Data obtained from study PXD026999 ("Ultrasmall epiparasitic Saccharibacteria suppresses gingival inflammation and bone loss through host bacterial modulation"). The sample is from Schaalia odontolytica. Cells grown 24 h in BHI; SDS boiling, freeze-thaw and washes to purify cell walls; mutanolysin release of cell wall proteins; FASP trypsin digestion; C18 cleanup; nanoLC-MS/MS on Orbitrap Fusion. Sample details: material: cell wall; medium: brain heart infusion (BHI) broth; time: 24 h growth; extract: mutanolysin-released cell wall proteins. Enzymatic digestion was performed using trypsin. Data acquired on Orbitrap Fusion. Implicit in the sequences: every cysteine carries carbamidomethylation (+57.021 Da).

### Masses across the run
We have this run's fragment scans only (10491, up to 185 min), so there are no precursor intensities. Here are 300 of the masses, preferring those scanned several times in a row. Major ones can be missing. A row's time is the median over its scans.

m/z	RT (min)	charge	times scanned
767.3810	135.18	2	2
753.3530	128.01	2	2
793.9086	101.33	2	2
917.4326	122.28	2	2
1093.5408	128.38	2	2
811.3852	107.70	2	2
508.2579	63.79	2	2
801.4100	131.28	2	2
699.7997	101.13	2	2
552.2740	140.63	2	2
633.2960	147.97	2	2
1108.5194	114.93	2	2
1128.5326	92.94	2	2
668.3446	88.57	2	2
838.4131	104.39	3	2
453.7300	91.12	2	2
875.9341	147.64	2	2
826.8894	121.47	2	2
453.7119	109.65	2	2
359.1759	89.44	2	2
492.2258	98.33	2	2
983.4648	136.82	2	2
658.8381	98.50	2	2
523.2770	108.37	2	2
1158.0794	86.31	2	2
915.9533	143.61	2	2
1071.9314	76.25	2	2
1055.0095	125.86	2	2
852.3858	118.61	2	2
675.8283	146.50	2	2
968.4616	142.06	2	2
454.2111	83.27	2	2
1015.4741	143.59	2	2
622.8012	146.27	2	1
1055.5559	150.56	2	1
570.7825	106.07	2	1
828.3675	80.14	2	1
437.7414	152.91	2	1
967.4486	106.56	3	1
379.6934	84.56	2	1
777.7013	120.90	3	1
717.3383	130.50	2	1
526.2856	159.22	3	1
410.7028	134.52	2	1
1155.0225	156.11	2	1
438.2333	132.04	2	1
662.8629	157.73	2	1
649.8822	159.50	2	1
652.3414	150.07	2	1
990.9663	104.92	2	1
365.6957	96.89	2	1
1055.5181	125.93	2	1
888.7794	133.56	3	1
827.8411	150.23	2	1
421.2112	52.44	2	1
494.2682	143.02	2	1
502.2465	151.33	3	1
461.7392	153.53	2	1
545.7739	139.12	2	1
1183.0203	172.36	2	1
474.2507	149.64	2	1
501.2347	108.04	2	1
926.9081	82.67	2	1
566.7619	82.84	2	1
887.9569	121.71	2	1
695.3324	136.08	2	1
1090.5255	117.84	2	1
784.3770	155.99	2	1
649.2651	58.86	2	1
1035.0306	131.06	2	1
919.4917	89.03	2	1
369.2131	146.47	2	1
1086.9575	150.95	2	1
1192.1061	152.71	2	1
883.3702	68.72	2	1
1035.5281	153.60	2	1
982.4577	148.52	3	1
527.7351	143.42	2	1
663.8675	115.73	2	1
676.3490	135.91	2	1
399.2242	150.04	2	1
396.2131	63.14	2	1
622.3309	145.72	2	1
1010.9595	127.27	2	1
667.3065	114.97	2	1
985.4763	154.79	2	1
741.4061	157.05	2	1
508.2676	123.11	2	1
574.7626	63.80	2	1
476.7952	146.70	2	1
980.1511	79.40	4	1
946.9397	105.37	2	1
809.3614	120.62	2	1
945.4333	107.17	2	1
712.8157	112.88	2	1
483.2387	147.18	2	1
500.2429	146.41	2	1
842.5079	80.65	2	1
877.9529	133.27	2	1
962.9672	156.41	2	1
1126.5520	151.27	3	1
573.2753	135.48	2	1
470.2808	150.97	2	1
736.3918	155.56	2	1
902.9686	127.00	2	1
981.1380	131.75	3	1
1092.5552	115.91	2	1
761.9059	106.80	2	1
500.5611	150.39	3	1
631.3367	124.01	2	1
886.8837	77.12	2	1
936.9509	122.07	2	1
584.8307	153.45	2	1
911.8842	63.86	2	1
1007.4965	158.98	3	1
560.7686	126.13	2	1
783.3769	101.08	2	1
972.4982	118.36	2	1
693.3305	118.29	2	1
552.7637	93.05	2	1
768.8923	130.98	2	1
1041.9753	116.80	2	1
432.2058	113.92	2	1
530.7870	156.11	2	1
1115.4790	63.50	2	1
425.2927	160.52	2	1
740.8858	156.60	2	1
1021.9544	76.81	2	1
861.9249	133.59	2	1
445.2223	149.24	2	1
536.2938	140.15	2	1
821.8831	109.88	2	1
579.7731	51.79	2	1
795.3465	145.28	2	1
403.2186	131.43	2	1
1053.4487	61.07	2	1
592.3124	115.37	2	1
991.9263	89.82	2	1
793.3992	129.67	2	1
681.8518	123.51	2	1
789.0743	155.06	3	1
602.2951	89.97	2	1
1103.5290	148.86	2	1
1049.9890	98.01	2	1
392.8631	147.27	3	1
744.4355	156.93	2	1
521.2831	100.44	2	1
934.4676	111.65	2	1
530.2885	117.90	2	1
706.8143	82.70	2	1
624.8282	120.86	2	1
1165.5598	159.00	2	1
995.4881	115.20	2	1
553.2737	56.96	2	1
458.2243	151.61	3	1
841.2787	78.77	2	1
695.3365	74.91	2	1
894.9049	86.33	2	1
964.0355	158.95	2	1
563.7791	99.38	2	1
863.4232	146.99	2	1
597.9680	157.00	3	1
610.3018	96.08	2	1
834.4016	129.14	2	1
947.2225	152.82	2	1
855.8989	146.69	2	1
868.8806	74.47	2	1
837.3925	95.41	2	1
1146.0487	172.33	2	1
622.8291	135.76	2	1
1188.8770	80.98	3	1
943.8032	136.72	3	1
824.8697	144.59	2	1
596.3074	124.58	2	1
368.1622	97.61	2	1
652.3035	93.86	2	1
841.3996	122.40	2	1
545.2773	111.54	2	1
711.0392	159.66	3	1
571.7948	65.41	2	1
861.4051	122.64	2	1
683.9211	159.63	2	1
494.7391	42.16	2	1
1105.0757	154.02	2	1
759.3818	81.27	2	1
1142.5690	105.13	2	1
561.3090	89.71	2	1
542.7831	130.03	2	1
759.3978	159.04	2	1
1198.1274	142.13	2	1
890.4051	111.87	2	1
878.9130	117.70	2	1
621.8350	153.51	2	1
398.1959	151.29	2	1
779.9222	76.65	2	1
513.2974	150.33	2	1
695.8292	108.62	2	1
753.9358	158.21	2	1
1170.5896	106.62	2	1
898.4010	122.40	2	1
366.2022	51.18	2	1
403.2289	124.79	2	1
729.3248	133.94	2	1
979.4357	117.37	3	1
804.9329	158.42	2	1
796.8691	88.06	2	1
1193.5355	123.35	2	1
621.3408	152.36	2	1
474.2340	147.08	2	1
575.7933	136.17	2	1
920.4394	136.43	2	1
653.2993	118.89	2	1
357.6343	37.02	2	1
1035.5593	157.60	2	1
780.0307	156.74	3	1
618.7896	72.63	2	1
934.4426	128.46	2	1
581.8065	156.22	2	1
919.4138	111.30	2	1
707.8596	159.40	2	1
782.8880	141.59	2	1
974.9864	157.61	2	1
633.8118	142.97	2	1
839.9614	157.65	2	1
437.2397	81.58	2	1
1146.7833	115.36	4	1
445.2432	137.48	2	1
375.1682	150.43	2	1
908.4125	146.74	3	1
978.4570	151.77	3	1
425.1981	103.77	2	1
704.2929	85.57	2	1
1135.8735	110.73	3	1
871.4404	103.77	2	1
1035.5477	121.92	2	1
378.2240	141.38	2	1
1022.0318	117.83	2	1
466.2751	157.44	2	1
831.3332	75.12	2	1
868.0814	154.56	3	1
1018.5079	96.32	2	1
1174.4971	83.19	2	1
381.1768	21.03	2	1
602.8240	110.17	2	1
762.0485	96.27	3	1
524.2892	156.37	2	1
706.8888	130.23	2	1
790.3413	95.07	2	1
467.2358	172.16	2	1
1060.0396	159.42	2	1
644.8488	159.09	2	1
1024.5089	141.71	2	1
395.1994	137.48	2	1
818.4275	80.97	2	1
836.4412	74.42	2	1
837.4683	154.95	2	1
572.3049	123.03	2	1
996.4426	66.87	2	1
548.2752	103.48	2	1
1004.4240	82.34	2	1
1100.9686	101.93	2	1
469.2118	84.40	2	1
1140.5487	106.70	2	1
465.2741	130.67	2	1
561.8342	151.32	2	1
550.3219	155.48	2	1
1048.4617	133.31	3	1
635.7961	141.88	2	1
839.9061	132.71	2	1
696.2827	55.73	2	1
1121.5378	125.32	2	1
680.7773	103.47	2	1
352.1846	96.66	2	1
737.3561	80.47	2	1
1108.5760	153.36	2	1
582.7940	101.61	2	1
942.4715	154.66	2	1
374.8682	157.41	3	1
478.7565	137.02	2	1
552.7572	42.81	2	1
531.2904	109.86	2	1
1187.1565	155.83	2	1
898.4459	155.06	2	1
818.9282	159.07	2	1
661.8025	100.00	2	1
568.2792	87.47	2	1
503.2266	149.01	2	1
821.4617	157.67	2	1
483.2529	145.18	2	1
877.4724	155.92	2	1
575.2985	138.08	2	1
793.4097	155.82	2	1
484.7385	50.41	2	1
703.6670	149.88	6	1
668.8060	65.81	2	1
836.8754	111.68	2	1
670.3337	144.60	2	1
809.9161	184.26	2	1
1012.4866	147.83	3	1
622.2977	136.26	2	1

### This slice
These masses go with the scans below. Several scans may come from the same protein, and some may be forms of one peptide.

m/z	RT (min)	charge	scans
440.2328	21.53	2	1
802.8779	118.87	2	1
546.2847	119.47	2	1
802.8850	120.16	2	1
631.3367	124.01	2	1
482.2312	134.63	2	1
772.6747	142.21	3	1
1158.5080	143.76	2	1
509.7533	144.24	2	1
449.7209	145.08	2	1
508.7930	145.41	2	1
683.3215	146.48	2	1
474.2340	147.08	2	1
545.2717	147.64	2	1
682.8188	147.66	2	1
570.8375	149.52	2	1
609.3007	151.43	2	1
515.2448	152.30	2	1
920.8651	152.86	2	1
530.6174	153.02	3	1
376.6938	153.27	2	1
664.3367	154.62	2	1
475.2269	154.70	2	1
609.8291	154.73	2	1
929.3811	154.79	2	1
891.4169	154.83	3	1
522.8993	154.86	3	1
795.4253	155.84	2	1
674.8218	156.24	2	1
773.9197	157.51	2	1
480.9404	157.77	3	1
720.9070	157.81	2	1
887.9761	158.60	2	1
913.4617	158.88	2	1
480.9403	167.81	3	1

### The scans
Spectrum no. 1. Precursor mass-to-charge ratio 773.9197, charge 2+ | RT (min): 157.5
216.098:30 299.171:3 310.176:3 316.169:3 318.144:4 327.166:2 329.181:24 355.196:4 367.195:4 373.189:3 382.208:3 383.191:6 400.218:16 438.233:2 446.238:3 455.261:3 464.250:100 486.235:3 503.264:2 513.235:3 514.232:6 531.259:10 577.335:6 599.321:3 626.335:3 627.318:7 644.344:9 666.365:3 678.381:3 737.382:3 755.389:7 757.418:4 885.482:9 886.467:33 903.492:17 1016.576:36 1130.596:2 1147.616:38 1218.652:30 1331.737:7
Fragment assignments:
y2: 310.176
y3: 367.195
y4: 464.250
y5: 577.335
y6: 678.381
y8: 903.492
y9: 1016.576
y10: 1147.616
y11: 1218.652
y12: 1331.737
b2: 216.098
b3: 329.181
b4: 400.218
b5: 531.259
b6: 644.344
y4-H2O: 446.238
y7-H2O: 757.418
y8-H2O: 885.482
y8-NH3: 886.467
y10-NH3: 1130.596
b4-H2O: 382.208
b4-NH3: 383.191
b5-NH3: 514.232
b6-H2O: 626.335
b6-NH3: 627.318
a5: 503.264
NLA internal: 299.171
LAM internal: 316.169
PGY internal: 318.144
QPT internal: 327.166
MLQ internal: 373.189
Call: TNLAMLQPTIPGYK (0.99)

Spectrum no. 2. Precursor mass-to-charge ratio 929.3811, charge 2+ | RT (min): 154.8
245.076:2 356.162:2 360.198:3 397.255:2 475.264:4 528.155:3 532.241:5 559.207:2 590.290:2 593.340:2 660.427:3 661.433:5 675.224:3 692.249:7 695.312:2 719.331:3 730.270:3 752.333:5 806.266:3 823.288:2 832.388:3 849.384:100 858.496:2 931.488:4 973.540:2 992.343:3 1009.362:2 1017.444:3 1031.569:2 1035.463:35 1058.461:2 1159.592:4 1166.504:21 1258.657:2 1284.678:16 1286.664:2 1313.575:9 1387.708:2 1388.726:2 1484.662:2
Fragment assignments:
y3: 360.198
y5: 532.241
y6: 695.312
y7: 752.333
y8: 849.384
y9: 1035.463
y10: 1166.504
y11: 1313.575
b2: 245.076
b6: 692.249
b7: 823.288
b8: 1009.362
y9-H2O: 1017.444
b5-NH3: 528.155
b6-NH3: 675.224
b7-NH3: 806.266
b8-NH3: 992.343
Call: DEEGNFMWPGYGDNAR (0.99)

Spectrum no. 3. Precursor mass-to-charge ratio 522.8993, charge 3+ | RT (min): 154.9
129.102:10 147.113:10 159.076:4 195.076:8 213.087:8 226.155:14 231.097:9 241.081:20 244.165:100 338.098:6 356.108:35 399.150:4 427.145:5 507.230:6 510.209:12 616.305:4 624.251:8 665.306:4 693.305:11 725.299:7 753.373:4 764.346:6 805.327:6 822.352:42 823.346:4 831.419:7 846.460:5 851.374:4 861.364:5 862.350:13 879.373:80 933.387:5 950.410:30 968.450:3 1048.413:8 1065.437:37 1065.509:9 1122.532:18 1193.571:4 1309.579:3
Fragment assignments:
y1: 147.113
y2: 244.165
y5: 616.305
y6: 753.373
y8: 968.450
y9: 1065.509
y10: 1122.532
y11: 1193.571
y1-H2O: 129.102
y2-H2O: 226.155
b2-H2O: 241.081
b3-H2O: 356.108
b4-H2O: 427.145
a2: 231.097
HWAD internal: 510.209
Call: EEDAGPTNHWADPK (0.99)

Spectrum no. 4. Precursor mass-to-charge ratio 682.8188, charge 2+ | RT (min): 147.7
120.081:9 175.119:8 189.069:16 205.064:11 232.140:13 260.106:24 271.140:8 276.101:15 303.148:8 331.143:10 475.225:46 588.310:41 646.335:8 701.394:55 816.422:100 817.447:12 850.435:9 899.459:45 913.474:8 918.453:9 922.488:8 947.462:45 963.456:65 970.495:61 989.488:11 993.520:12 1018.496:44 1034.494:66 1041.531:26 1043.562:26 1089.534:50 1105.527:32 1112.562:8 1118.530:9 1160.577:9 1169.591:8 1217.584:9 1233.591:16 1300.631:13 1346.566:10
Fragment assignments:
y1: 175.119
y2: 232.140
y4: 475.225
y5: 588.310
y6: 701.394
y7: 816.422
y8: 963.456
y9: 1034.494
y10: 1105.527
y12: 1233.591
b2: 189.069
b3: 260.106
b4: 331.143
y8-CH4SO: 899.459
y9-CH4SO: 970.495
y10-CH4SO: 1041.531
y11-CH4SO: 1112.562
y12-CH4SO: 1169.591
a4: 303.148
GAAA internal: 271.140
Call: MGAAAM[+15.9949]DLINEGR (0.95)

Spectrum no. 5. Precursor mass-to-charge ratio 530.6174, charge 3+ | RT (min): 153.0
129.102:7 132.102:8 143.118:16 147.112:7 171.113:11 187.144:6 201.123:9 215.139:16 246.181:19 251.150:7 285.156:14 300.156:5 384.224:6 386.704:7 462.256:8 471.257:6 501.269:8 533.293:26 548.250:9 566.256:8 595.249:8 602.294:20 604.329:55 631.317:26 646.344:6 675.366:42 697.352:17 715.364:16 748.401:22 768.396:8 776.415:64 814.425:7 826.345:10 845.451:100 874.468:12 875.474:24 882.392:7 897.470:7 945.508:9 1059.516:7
Fragment assignments:
y1: 147.112
y2: 246.181
y4: 462.256
y5: 533.293
y6: 604.329
y7: 675.366
y8: 776.415
b2: 171.113
b8: 715.364
b9: 814.425
y1-H2O: 129.102
b8-H2O: 697.352
b10-H2O: 897.470
a2: 143.118
VT internal: 201.123
Call: IGASVASEVTAAATDVK (0.99)

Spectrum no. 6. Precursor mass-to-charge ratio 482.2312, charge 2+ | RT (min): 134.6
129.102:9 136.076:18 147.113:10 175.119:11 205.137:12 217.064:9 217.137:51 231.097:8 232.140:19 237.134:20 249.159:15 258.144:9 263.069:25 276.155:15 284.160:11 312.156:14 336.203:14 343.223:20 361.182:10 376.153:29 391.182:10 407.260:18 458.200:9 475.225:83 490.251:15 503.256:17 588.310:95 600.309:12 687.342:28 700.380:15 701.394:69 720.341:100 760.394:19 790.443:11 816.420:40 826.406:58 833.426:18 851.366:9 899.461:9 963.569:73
Relative to scan 4, this peptide measures about 401.18 Da lighter. The peaks in common include scan 4's y1, y2, y4, y5, y6 and y7.
Fragment assignments:
y1: 175.119
y2: 232.140
y3: 361.182
y4: 475.225
y5: 588.310
y6: 701.394
y7: 816.420
b2: 263.069
b3: 376.153
y4-NH3: 458.200
b3-CH4SO: 312.156
Call: M[+15.9949]DLINEGR (0.99)

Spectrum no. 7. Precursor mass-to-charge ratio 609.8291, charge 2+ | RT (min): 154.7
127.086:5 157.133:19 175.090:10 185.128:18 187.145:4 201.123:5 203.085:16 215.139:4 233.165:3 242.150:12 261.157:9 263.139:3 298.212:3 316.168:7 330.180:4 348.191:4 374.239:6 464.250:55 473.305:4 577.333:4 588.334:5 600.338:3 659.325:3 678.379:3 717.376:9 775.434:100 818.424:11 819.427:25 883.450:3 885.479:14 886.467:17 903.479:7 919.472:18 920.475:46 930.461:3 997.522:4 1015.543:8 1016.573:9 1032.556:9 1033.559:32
Compared with scan 1, this peptide measures about 328.18 Da lighter. The peaks in common include scan 1's y4, y5, y6 and y9. Moved by the same mass: that scan's b5 to 203.085 (b2 here), b6 to 316.168 (b3 here).
Fragment assignments:
y4: 464.250
y5: 577.333
y6: 678.379
y7: 775.434
y9: 1016.573
b2: 203.085
b3: 316.168
y8-H2O: 885.479
y8-NH3: 886.467
a2: 175.090
TI-CO internal: 187.145
TI internal: 215.139
LQ internal: 242.150
Call: AMLQPTIPGYK (0.99)

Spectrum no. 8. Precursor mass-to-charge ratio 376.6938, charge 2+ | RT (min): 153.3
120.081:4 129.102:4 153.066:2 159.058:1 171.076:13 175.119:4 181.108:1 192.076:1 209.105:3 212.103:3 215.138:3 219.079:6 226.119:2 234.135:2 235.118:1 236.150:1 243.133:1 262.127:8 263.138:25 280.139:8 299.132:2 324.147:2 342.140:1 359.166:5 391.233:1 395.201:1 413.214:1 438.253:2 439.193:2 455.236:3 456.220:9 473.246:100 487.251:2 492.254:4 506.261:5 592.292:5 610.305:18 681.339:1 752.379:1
Fragment assignments:
y1: 175.119
y4: 473.246
y5: 610.305
y6: 681.339
b3: 280.139
y3-NH3: 359.166
y4-H2O: 455.236
y4-NH3: 456.220
y5-H2O: 592.292
b3-H2O: 262.127
parent: 752.379
AH-CO internal: 181.108
AH internal: 209.105
PN internal: 212.103
HP internal: 235.118
PNS internal: 299.132
Call: AAHPNSR (0.75)

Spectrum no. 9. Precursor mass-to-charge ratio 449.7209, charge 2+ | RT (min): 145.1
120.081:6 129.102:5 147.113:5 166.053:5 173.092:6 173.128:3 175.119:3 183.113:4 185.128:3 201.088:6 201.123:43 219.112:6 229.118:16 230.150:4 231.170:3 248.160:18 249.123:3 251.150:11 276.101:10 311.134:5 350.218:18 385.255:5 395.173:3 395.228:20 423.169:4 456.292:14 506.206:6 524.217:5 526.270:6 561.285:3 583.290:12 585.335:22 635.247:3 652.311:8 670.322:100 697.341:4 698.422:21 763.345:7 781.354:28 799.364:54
Fragment assignments:
y1: 147.113
y2: 248.160
y3: 395.228
y4: 526.270
y5: 583.290
y6: 670.322
y7: 799.364
b2: 229.118
y1-H2O: 129.102
y2-H2O: 230.150
y6-H2O: 652.311
y7-H2O: 781.354
a2: 201.123
FT internal: 249.123
SGM internal: 276.101
SGMF internal: 423.169
imm F: 120.081
Call: VESGMFTK (0.99)

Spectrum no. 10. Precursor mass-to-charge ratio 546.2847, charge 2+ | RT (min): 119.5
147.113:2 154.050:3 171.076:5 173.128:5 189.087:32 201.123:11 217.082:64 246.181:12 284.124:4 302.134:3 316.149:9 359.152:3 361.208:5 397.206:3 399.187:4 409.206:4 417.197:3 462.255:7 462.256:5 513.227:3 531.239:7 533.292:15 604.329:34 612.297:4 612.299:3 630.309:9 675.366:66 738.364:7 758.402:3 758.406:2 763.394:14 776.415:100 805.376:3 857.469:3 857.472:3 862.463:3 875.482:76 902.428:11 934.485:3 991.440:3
Compared with scan 5, this peptide measures about 498.28 Da lighter. The peaks in common include scan 5's y1, y2, y4, y5, y6, y7 and y8. Moved by the same mass: scan 5's b8 to 217.082 (b2 here), b9 to 316.149 (b3 here).
Fragment assignments:
y1: 147.113
y2: 246.181
y3: 361.208
y4: 462.256
y5: 533.292
y6: 604.329
y7: 675.366
y8: 776.415
y9: 875.482
b2: 217.082
b3: 316.149
b4: 417.197
b7: 630.309
y8-H2O: 758.406
y9-H2O: 857.472
b4-H2O: 399.187
b7-H2O: 612.299
a2: 189.087
VT-CO internal: 173.128
VT internal: 201.123
AATD internal: 359.152
Call: SEVTAAATDVK (0.99)

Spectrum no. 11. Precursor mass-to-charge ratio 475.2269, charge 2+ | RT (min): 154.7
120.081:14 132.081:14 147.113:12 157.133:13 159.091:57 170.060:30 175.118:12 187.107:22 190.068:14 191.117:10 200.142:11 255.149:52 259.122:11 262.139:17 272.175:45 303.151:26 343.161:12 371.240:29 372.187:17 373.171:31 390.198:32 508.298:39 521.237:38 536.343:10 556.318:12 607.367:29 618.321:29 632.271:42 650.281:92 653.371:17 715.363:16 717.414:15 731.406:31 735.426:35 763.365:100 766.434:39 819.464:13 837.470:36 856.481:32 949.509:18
Fragment assignments:
y1: 147.113
y2: 262.139
y3: 390.198
y4: 521.237
y5: 650.281
y6: 763.365
y3-H2O: 372.187
y3-NH3: 373.171
y5-H2O: 632.271
a2: 272.175
imm W: 159.091
Call: WLEMQDK (0.99)

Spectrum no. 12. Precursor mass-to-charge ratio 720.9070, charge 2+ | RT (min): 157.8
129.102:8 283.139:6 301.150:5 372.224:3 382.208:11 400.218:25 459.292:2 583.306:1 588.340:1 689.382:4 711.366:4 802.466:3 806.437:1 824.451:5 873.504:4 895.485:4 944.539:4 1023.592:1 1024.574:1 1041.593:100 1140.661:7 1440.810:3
Fragment assignments:
y4: 459.292
y5: 588.340
y6: 689.382
y7: 802.466
y8: 873.504
y9: 944.539
y10: 1041.593
y11: 1140.661
b3: 301.150
b4: 400.218
y1-H2O: 129.102
y10-NH3: 1024.574
b3-H2O: 283.139
b4-H2O: 382.208
a4: 372.224
parent: 1440.810
PAAITE internal: 583.306
Call: GDKVPAAITEQLAK (0.99)

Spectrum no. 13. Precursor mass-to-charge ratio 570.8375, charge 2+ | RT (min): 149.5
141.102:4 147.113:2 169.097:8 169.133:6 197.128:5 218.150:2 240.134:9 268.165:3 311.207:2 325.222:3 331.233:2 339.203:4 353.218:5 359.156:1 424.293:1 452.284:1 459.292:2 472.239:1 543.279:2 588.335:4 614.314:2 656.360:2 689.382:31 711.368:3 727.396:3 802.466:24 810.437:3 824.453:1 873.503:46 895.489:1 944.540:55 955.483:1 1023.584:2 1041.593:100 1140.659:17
Compared with scan 12, this peptide measures about 300.14 Da lighter. Shared peaks include scan 12's y4, y5, y6, y7, y8, y9 and y10.
Fragment assignments:
y1: 147.113
y2: 218.150
y3: 331.233
y4: 459.292
y5: 588.335
y6: 689.382
y7: 802.466
y8: 873.503
y9: 944.540
y10: 1041.593
b2: 197.128
b3: 268.165
b4: 339.203
b5: 452.284
b8: 810.437
y10-H2O: 1023.584
a2: 169.133
a4: 311.207
a5: 424.293
parent: 1140.659
PA-CO internal: 141.102
PA internal: 169.097
PAA internal: 240.134
PAAI internal: 353.218
TEQ internal: 359.156
ITEQ internal: 472.239
Call: VPAAITEQLAK (0.99)

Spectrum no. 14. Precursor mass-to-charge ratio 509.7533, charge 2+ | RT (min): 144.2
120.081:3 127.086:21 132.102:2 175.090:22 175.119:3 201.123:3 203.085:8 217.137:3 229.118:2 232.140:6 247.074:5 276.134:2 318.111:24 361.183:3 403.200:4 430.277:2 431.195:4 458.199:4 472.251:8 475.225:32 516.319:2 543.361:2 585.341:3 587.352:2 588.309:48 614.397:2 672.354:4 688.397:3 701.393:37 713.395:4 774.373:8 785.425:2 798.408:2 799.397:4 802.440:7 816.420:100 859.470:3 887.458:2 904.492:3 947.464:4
Compared with scan 6, this peptide measures about 55.04 Da heavier. Shared peaks include scan 6's y1, y2, y3, y4, y5, y6 and y7. Moved by the same mass: scan 6's b2 to 318.111 (b3 here), b3 to 431.195 (b4 here).
Fragment assignments:
y1: 175.119
y2: 232.140
y3: 361.183
y4: 475.225
y5: 588.309
y6: 701.393
y7: 816.420
y8: 947.464
b2: 203.085
b3: 318.111
b4: 431.195
y4-NH3: 458.199
y7-H2O: 798.408
y7-NH3: 799.397
a2: 175.090
a4: 403.200
DL-CO internal: 201.123
DL internal: 229.118
MD internal: 247.074
Call: AMDLINEGR (0.99)

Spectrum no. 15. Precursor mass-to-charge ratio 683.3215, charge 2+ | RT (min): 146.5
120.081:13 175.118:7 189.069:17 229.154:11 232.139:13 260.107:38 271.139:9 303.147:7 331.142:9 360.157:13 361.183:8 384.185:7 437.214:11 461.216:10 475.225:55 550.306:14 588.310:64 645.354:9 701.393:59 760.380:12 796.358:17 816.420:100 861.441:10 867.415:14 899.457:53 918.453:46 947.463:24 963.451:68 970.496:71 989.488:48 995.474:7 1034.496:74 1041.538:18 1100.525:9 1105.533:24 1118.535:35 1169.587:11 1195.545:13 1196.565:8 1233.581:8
Fragment assignments:
y1: 175.118
y2: 232.139
y3: 361.183
y4: 475.225
y5: 588.310
y6: 701.393
y7: 816.420
y8: 963.451
y9: 1034.496
y10: 1105.533
y12: 1233.581
b2: 189.069
b3: 260.107
b4: 331.142
y8-CH4SO: 899.457
y9-CH4SO: 970.496
y10-CH4SO: 1041.538
y12-CH4SO: 1169.587
a4: 303.147
GAAA internal: 271.139
Call: MGAAAM[+15.9949]DLINEGR isolated at M+1 (0.99)

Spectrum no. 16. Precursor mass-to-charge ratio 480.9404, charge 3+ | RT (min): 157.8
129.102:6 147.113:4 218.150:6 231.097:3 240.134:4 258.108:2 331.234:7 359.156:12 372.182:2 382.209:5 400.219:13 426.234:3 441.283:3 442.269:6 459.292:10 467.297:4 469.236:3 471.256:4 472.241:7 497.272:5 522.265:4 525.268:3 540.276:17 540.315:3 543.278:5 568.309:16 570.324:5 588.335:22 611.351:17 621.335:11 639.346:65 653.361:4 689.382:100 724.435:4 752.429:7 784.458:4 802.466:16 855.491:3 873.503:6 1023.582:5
Same neutral mass as scan 12, in a different charge state and at about the same time. The peaks in common include that scan's b4, y4, y5, y6, y7 and y8.
Fragment assignments:
y1: 147.113
y2: 218.150
y3: 331.234
y4: 459.292
y5: 588.335
y6: 689.382
y7: 802.466
y8: 873.503
b4: 400.219
b5: 497.272
b6: 568.309
b7: 639.346
b8: 752.429
y1-H2O: 129.102
y4-H2O: 441.283
y4-NH3: 442.269
y5-H2O: 570.324
y7-H2O: 784.458
y8-H2O: 855.491
y10-H2O: 1023.582
b4-H2O: 382.209
b5-H2O^2: 240.134
b7-H2O: 621.335
a6: 540.315
a7: 611.351
a8: 724.435
TE internal: 231.097
EQ internal: 258.108
TEQ internal: 359.156
ITEQ internal: 472.241
Call: GDKVPAAITEQLAK (0.99)

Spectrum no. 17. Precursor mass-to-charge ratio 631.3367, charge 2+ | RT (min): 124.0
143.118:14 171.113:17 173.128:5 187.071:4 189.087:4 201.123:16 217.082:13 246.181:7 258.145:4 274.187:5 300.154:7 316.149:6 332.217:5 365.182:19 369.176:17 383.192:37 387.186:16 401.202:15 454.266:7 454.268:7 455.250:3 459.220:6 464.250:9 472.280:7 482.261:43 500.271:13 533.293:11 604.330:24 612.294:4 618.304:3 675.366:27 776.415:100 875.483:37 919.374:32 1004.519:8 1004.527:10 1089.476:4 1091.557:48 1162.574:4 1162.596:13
Compared with scan 10, the neutral mass is about 170.10 Da heavier. Recurring here: that scan's y2, y5, y6, y7, y8 and y9. Shifted by that mass: scan 10's b2 to 387.186 (b4 here).
Fragment assignments:
y2: 246.181
y5: 533.293
y6: 604.330
y7: 675.366
y8: 776.415
y9: 875.483
y10: 1004.527
y11: 1091.557
y12: 1162.596
b2: 171.113
b3: 258.145
b4: 387.186
b4-H2O: 369.176
a2: 143.118
VT-CO internal: 173.128
SE-CO internal: 189.087
VT internal: 201.123
SE internal: 217.082
SEV internal: 316.149
EVTA internal: 401.202
Call: VASEVTAAATDVK (0.99)

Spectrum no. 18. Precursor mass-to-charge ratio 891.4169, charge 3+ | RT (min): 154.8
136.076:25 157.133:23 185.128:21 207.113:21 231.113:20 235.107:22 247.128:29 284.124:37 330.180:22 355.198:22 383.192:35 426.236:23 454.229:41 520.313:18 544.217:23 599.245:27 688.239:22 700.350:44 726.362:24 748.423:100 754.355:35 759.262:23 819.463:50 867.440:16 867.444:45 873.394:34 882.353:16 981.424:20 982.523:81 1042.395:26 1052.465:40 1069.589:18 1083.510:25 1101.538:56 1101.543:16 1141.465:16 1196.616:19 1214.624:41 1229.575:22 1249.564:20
Fragment assignments:
y2: 247.128
y7: 700.350
b10: 1101.538
b11: 1214.624
b2-H2O: 231.113
b3-H2O: 330.180
b8-H2O: 873.394
b10-H2O: 1083.510
b11-H2O: 1196.616
PEG internal: 284.124
VPAS internal: 355.198
PEGV internal: 383.192
PEGVA internal: 454.229
PASQC internal: 544.217
PDWEA internal: 599.245
Call: FTVPASQCPIICPDWEAPEGVAID (0.60)

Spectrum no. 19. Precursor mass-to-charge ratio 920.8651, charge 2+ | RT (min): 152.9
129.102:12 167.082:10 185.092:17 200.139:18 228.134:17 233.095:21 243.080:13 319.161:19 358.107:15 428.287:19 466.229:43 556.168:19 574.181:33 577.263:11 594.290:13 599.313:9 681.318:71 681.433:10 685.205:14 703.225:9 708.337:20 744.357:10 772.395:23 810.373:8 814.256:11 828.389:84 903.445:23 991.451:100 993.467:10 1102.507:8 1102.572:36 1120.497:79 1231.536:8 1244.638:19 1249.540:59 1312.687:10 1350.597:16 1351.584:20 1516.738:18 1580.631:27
Fragment assignments:
y3: 319.161
y4: 466.229
y5: 594.290
y6: 681.318
y7: 828.389
y8: 991.451
y9: 1120.497
y10: 1249.540
y11: 1350.597
y13: 1580.631
y1-H2O: 129.102
y5-NH3: 577.263
y7-H2O: 810.373
y10-H2O: 1231.536
b2-H2O: 243.080
b3-H2O: 358.107
b5-H2O: 574.181
b6-H2O: 703.225
a2: 233.095
Call: EMDDTEEYFSQFGDK (0.99)

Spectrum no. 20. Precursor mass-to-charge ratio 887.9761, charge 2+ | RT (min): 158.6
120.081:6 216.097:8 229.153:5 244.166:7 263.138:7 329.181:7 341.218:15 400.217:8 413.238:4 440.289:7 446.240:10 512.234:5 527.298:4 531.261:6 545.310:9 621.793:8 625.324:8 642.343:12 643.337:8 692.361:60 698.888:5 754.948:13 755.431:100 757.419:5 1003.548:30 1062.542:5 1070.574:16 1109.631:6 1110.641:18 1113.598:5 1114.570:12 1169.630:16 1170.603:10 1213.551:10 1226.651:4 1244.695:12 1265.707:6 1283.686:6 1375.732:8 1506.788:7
Compared with scan 1, the neutral mass is about 228.11 Da heavier. Recurring here: that scan's b2, b3, b4 and b5. Shifted by that mass: scan 1's y4 to 692.361 (y6 here), y9 to 1244.695 (y11 here), y10 to 1375.732 (y12 here).
Fragment assignments:
y6: 692.361
y9: 1003.548
y11: 1244.695
y12: 1375.732
b2: 216.097
b3: 329.181
b4: 400.217
b5: 531.261
y10-H2O: 1113.598
y10-NH3: 1114.570
PGYK internal: 446.240
PGYKV internal: 545.310
Call: TNLAMLQPTIPGYKVE (0.90)

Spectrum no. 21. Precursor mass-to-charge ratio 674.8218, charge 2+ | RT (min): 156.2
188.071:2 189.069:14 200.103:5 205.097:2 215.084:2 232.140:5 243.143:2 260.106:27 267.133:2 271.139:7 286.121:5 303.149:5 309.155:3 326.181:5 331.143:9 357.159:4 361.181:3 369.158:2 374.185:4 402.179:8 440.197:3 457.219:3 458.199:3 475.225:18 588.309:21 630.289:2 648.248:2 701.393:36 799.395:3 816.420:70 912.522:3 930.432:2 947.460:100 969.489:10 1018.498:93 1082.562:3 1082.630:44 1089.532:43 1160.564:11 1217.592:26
Against scan 4, this peptide measures about 15.99 Da lighter. Shared peaks include scan 4's b2, b3, b4, y2, y4, y5, y6 and y7. Shifted by that mass: that scan's y8 to 947.460, y9 to 1018.498, y10 to 1089.532, y12 to 1217.592.
Fragment assignments:
y2: 232.140
y3: 361.181
y4: 475.225
y5: 588.309
y6: 701.393
y7: 816.420
y8: 947.460
y9: 1018.498
y10: 1089.532
y11: 1160.564
y12: 1217.592
b2: 189.069
b3: 260.106
b4: 331.143
b5: 402.179
b7: 648.248
y4-H2O: 457.219
y4-NH3: 458.199
y7-NH3: 799.395
y8-NH3: 930.432
a4: 303.149
a5: 374.185
GAA internal: 200.103
GAAA internal: 271.139
Call: MGAAAMDLINEGR (0.99)

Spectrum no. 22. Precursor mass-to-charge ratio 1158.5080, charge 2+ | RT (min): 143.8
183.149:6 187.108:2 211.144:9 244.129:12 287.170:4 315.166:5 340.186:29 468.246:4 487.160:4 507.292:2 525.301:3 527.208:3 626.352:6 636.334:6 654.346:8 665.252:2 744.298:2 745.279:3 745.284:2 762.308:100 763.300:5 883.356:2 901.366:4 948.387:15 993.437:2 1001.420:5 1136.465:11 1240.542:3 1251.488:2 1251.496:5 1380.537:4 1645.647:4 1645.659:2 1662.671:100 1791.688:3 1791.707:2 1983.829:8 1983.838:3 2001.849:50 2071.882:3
Fragment assignments:
y5: 665.252
y6: 762.308
y7: 948.387
y9: 1136.465
y10: 1251.496
y11: 1380.537
y14: 1662.671
y15: 1791.707
y17: 2001.849
y17^2: 1001.420
b2: 187.108
b3: 244.129
b4: 315.166
b6: 525.301
b7: 654.346
y6-H2O: 744.298
y6-NH3: 745.284
y14-NH3: 1645.647
y17-H2O: 1983.838
b6-H2O: 507.292
b7-H2O: 636.334
a4: 287.170
a7: 626.352
PL-CO internal: 183.149
PL internal: 211.144
PLE internal: 340.186
PCND internal: 487.160
PGQED internal: 527.208
Call: SVGAPLEPGQEDSTWPCNDEK (0.99)

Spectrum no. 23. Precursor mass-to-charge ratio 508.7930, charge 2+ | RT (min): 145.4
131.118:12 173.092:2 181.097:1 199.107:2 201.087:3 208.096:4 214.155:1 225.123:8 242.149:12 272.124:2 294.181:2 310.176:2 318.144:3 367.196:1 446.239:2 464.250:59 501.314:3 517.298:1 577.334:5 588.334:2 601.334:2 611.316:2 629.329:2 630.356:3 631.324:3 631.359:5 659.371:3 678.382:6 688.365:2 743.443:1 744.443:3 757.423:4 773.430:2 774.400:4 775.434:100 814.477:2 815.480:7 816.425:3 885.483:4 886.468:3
Compared with scan 7, the neutral mass is about 202.07 Da lighter. Recurring here: that scan's y4, y5, y6 and y7.
Fragment assignments:
y2: 310.176
y3: 367.196
y4: 464.250
y5: 577.334
y6: 678.382
y7: 775.434
b2: 242.149
y4-H2O: 446.239
y7-H2O: 757.423
y8-H2O: 885.483
y8-NH3: 886.468
b2-NH3: 225.123
a2: 214.155
PT-H2O internal: 181.097
PT internal: 199.107
PGY internal: 318.144
PTIPGY internal: 629.329
Call: LQPTIPGYK (0.99)

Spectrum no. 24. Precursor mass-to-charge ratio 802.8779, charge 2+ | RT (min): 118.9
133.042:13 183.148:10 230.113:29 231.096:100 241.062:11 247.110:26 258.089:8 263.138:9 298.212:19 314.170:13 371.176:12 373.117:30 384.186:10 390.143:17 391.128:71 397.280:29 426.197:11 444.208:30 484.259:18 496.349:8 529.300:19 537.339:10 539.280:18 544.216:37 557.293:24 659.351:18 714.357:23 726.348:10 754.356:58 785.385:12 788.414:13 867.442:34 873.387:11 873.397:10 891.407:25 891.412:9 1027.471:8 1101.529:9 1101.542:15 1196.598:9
Fragment assignments:
y2: 231.096
y3: 391.128
y6: 714.357
b8: 891.407
b10: 1101.542
y3-H2O: 373.117
b8-H2O: 873.397
b11-H2O: 1196.598
CPI internal: 371.176
PASQ internal: 384.186
CPII internal: 484.259
PASQC internal: 544.216
imm C(cam): 133.042
Call: FTVPASQCPIICPD (0.80)

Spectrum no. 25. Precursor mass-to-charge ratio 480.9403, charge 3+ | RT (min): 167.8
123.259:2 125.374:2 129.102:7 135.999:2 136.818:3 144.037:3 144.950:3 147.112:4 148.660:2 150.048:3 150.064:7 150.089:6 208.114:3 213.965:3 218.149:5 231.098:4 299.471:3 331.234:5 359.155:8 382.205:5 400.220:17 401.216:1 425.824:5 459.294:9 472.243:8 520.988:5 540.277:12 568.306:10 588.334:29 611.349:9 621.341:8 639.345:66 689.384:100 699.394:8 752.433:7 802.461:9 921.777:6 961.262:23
The same precursor as scan 16, but 10 min later. Shared peaks include scan 16's b8, y1, y2, y3, y4, y5, y6 and y7.
Fragment assignments:
y1: 147.112
y2: 218.149
y3: 331.234
y4: 459.294
y5: 588.334
y6: 689.384
y7: 802.461
b4: 400.220
b6: 568.306
b7: 639.345
b8: 752.433
y1-H2O: 129.102
b4-H2O: 382.205
b7-H2O: 621.341
a7: 611.349
TE internal: 231.098
TEQ internal: 359.155
ITEQ internal: 472.243
Call: GDKVPAAITEQLAK (0.99)

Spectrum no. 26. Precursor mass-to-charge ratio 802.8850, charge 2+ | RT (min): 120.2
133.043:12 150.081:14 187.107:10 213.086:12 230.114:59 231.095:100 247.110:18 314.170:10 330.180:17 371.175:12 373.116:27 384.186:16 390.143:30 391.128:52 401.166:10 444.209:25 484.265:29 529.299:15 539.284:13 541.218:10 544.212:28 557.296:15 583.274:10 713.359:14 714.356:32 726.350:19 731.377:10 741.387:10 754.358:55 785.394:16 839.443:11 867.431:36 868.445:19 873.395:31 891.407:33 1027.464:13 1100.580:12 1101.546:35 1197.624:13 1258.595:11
Fragment assignments:
y2: 231.095
y3: 391.128
y6: 714.356
b7: 731.377
b8: 891.407
b10: 1101.546
y2-H2O: 213.086
y3-H2O: 373.116
b3-H2O: 330.180
b7-H2O: 713.359
b8-H2O: 873.395
CPI internal: 371.175
imm C(cam): 133.043
Call: FTVPASQCPIICPD (0.80)

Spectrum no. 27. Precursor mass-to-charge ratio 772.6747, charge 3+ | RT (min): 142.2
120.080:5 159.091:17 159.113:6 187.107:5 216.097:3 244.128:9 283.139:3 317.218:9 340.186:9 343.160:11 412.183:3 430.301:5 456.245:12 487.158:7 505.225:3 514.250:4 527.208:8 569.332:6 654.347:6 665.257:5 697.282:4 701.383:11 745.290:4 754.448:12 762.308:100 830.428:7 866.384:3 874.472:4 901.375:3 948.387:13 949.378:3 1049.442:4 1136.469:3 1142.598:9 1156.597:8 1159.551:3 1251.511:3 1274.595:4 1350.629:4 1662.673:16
Same neutral mass as scan 22, at another charge, but 2 min earlier. Recurring here: that scan's b3, b7, y5, y6, y7, y9, y10 and y14.
Fragment assignments:
y4: 505.225
y5: 665.257
y6: 762.308
y7: 948.387
y8: 1049.442
y9: 1136.469
y10: 1251.511
y14: 1662.673
b2: 187.107
b3: 244.128
b7: 654.347
y6-NH3: 745.290
b14-H2O: 1350.629
a2: 159.113
PGQ internal: 283.139
PLE internal: 340.186
EPGQ internal: 412.183
PCND internal: 487.158
PGQED internal: 527.208
imm W: 159.091
Call: SVGAPLEPGQEDSTWPCNDEK (0.99)

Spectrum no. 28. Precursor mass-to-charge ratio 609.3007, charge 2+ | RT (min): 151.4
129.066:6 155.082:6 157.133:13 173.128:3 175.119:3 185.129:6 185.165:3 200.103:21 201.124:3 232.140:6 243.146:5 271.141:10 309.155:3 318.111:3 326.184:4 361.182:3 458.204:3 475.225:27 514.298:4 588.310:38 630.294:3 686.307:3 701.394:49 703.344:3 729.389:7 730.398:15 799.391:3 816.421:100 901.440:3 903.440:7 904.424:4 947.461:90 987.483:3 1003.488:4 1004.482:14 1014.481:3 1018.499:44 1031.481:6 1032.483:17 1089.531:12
Relative to scan 21, this peptide measures about 131.04 Da lighter. Recurring here: scan 21's y3, y4, y5, y6, y7, y8, y9 and y10. Shifted by that mass: scan 21's b3 to 129.066 (b2 here), b4 to 200.103 (b3 here), b5 to 271.141 (b4 here).
Fragment assignments:
y1: 175.119
y2: 232.140
y3: 361.182
y4: 475.225
y5: 588.310
y6: 701.394
y7: 816.421
y8: 947.461
y9: 1018.499
y10: 1089.531
b2: 129.066
b3: 200.103
b4: 271.141
b7: 630.294
y4-NH3: 458.204
y7-NH3: 799.391
a4: 243.146
AMD internal: 318.111
Call: GAAAMDLINEGR (0.99)

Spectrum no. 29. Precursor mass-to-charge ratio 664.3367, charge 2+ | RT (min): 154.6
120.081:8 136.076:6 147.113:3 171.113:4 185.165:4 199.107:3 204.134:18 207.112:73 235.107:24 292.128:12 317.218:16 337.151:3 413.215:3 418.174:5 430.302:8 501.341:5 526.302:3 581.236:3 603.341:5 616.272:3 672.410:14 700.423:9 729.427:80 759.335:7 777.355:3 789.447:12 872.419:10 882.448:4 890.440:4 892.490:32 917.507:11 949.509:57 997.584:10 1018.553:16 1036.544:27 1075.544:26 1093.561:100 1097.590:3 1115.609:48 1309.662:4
Fragment assignments:
y1: 147.113
y2: 204.134
y3: 317.218
y4: 430.302
y5: 501.341
y7: 672.410
y8: 729.427
y9: 892.490
y10: 949.509
y11: 1036.544
y12: 1093.561
b2: 235.107
b3: 292.128
y12-H2O: 1075.544
b5-H2O: 418.174
b6-H2O: 581.236
a2: 207.112
LG internal: 171.113
imm F: 120.081
imm Y: 136.076
Call: SFGSGYGGNALLGK (0.99)

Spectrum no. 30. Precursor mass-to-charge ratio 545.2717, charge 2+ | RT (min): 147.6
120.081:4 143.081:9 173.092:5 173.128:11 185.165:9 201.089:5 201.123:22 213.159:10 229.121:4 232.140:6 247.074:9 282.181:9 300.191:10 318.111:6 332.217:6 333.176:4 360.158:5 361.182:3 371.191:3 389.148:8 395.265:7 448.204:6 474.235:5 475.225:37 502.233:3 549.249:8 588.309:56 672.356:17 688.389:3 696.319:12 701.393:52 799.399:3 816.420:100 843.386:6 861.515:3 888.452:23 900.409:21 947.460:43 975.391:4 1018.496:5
Relative to scan 14, the neutral mass is about 71.04 Da heavier. Recurring here: scan 14's y2, y3, y4, y5, y6, y7 and y8. Shifted by that mass: scan 14's b3 to 389.148 (b4 here), b4 to 502.233 (b5 here).
Fragment assignments:
y2: 232.140
y3: 361.182
y4: 475.225
y5: 588.309
y6: 701.393
y7: 816.420
y8: 947.460
y8^2: 474.235
y9: 1018.496
b2: 143.081
b4: 389.148
b5: 502.233
y7-NH3: 799.399
MD internal: 247.074
AMD internal: 318.111
MDL internal: 360.158
Call: AAMDLINEGR (0.99)

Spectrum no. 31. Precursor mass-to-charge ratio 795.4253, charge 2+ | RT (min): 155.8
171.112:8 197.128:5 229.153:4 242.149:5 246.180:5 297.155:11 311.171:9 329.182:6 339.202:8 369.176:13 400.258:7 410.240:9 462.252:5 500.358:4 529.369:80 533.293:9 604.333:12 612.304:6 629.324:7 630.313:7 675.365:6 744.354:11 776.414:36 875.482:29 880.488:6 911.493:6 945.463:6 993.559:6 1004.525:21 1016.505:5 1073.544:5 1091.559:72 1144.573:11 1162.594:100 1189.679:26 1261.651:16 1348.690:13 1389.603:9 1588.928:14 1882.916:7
Same neutral mass as scan 5, at another charge, but 3 min later. Recurring here: that scan's b2, y2, y4, y5, y6, y7 and y8.
Fragment assignments:
y2: 246.180
y4: 462.252
y5: 533.293
y6: 604.333
y7: 675.365
y8: 776.414
y9: 875.482
y10: 1004.525
y11: 1091.559
y12: 1162.594
y13: 1261.651
y14: 1348.690
b2: 171.112
b3: 242.149
b4: 329.182
y2-NH3: 229.153
y11-H2O: 1073.544
y12-H2O: 1144.573
b4-H2O: 311.171
b5-H2O: 410.240
Call: IGASVASEVTAAATDVK (0.99)

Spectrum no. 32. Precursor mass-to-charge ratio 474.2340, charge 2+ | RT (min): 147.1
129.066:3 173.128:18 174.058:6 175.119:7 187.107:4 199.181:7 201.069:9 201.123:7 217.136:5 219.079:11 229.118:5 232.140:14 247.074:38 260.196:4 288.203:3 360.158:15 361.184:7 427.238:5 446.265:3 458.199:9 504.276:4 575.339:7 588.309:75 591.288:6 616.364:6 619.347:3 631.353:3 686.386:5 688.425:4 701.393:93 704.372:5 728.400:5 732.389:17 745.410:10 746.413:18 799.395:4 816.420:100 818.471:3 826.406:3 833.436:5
Compared with scan 6, the neutral mass is about 15.99 Da lighter. Shared peaks include that scan's y1, y2, y3, y5, y6 and y7. Shifted by that mass: that scan's b2 to 247.074, b3 to 360.158.
Fragment assignments:
y1: 175.119
y2: 232.140
y3: 361.184
y5: 588.309
y6: 701.393
y7: 816.420
b2: 247.074
b3: 360.158
y4-NH3: 458.199
y7-NH3: 799.395
a2: 219.079
DL-CO internal: 201.123
DL internal: 229.118
Call: MDLINEGR (0.99)

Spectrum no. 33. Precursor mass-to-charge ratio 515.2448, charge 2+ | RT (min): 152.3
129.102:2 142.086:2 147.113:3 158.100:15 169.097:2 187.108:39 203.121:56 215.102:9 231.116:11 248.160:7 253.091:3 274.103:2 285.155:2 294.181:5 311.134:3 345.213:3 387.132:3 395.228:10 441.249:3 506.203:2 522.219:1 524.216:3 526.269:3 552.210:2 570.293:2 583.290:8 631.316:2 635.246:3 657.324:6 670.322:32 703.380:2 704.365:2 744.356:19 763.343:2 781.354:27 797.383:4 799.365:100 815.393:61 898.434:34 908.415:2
Against scan 9, this peptide measures about 131.05 Da heavier. The peaks in common include that scan's y1, y2, y3, y4, y5, y6 and y7.
Fragment assignments:
y1: 147.113
y2: 248.160
y3: 395.228
y4: 526.269
y5: 583.290
y6: 670.322
y7: 799.365
y8: 898.434
b2: 231.116
b6: 635.246
y1-H2O: 129.102
y7-H2O: 781.354
a2: 203.121
ESG internal: 274.103
Call: MVESGMFTK (0.90)

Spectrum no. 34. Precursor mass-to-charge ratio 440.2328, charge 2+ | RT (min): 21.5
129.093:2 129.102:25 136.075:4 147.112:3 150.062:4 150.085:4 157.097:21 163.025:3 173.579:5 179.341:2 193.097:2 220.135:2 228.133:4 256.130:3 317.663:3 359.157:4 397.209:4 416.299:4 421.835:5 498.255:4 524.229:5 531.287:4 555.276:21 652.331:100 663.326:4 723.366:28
Fragment assignments:
y1: 147.112
y3: 397.209
y4: 498.255
y5: 555.276
y6: 652.331
y7: 723.366
b2: 157.097
b3: 228.133
y6-H2O^2: 317.663
a2: 129.102
PGT internal: 256.130
imm Y: 136.075
Call: GVAPGTSYK (0.99)

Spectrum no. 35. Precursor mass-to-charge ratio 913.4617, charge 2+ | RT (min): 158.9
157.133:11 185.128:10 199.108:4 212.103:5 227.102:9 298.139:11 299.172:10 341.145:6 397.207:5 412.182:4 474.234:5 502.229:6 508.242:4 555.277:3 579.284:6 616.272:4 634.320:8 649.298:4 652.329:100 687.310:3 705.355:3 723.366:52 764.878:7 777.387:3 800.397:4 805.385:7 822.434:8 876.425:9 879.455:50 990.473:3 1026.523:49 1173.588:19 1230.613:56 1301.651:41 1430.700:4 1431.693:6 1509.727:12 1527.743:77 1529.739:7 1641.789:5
Against scan 34, the neutral mass is about 946.46 Da heavier. Shared peaks include scan 34's y3, y5, y6 and y7.
Fragment assignments:
y3: 397.207
y5: 555.277
y6: 652.329
y7: 723.366
y8: 822.434
y9: 879.455
y10: 1026.523
y11: 1173.588
y12: 1230.613
y13: 1301.651
y14: 1430.700
y15: 1527.743
y16: 1641.789
b2: 185.128
b3: 299.172
b8: 800.397
y6-H2O: 634.320
y7-H2O: 705.355
y15-H2O: 1509.727
b5-NH3: 508.242
a2: 157.133
PE-CO internal: 199.108
NP internal: 212.103
PE internal: 227.102
PEA internal: 298.139
NPE internal: 341.145
NPEA internal: 412.182
PEAGF internal: 502.229
PEAGFF internal: 649.298
y14+i: 1431.693
Call: AINPEAGFFGVAPGTSYK (0.99)

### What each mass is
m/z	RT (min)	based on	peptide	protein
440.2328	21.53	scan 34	GVAPGTSYK	pckG
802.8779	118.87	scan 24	FTVPASQCPIICPD (uncertain)	pckG, if the peptide is right
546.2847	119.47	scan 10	SEVTAAATDVK	pckG
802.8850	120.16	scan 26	FTVPASQCPIICPD (uncertain)	pckG, if the peptide is right
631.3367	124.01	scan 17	VASEVTAAATDVK	pckG
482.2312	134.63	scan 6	M[+15.9949]DLINEGR	pckG
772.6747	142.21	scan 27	SVGAPLEPGQEDSTWPCNDEK	pckG
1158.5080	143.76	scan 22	SVGAPLEPGQEDSTWPCNDEK	pckG
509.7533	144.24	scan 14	AMDLINEGR	pckG
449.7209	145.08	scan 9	VESGMFTK	pckG
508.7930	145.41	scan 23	LQPTIPGYK	pckG
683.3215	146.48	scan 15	MGAAAM[+15.9949]DLINEGR isolated at M+1	pckG
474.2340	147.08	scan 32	MDLINEGR	pckG
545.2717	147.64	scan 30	AAMDLINEGR	pckG
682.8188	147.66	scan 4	MGAAAM[+15.9949]DLINEGR	pckG
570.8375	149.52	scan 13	VPAAITEQLAK	pckG
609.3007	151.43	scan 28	GAAAMDLINEGR	pckG
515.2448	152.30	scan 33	MVESGMFTK	pckG
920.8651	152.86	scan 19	EMDDTEEYFSQFGDK	pckG
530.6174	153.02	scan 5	IGASVASEVTAAATDVK	pckG
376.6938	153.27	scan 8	AAHPNSR (uncertain)	pckG, if the peptide is right
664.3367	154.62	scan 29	SFGSGYGGNALLGK	pckG
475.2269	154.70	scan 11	WLEMQDK	pckG
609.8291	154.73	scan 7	AMLQPTIPGYK	pckG
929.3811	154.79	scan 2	DEEGNFMWPGYGDNAR	pckG
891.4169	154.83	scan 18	FTVPASQCPIICPDWEAPEGVAID (uncertain)	pckG, if the peptide is right
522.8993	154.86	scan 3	EEDAGPTNHWADPK	pckG
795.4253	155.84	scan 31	IGASVASEVTAAATDVK	pckG
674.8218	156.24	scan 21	MGAAAMDLINEGR	pckG
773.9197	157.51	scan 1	TNLAMLQPTIPGYK	pckG
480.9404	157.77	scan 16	GDKVPAAITEQLAK	pckG
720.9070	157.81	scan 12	GDKVPAAITEQLAK	pckG
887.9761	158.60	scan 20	TNLAMLQPTIPGYKVE	pckG
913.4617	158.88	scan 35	AINPEAGFFGVAPGTSYK	pckG
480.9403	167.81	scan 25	GDKVPAAITEQLAK	pckG

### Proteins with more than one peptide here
- Scans 1, 2, 3, 4, 5, 6, 7, 9, 10, 11, 12, 13, 14, 15, 16, 17, 19, 20, 21, 22, 23, 25, 27, 28, 29, 30, 31, 32, 33, 34 and 35: 24 peptides of Phosphoenolpyruvate carboxykinase [GTP] (pckG, A0A0V8RYG4). These scans cover residues 53-61, 94-107, 163-175, 183-203, 216-229, 278-293, 312-329, 441-457, 483-489, 506-521 and 576-601 of its 612 residues. Scans 8, 18, 24 and 26 may belong here too.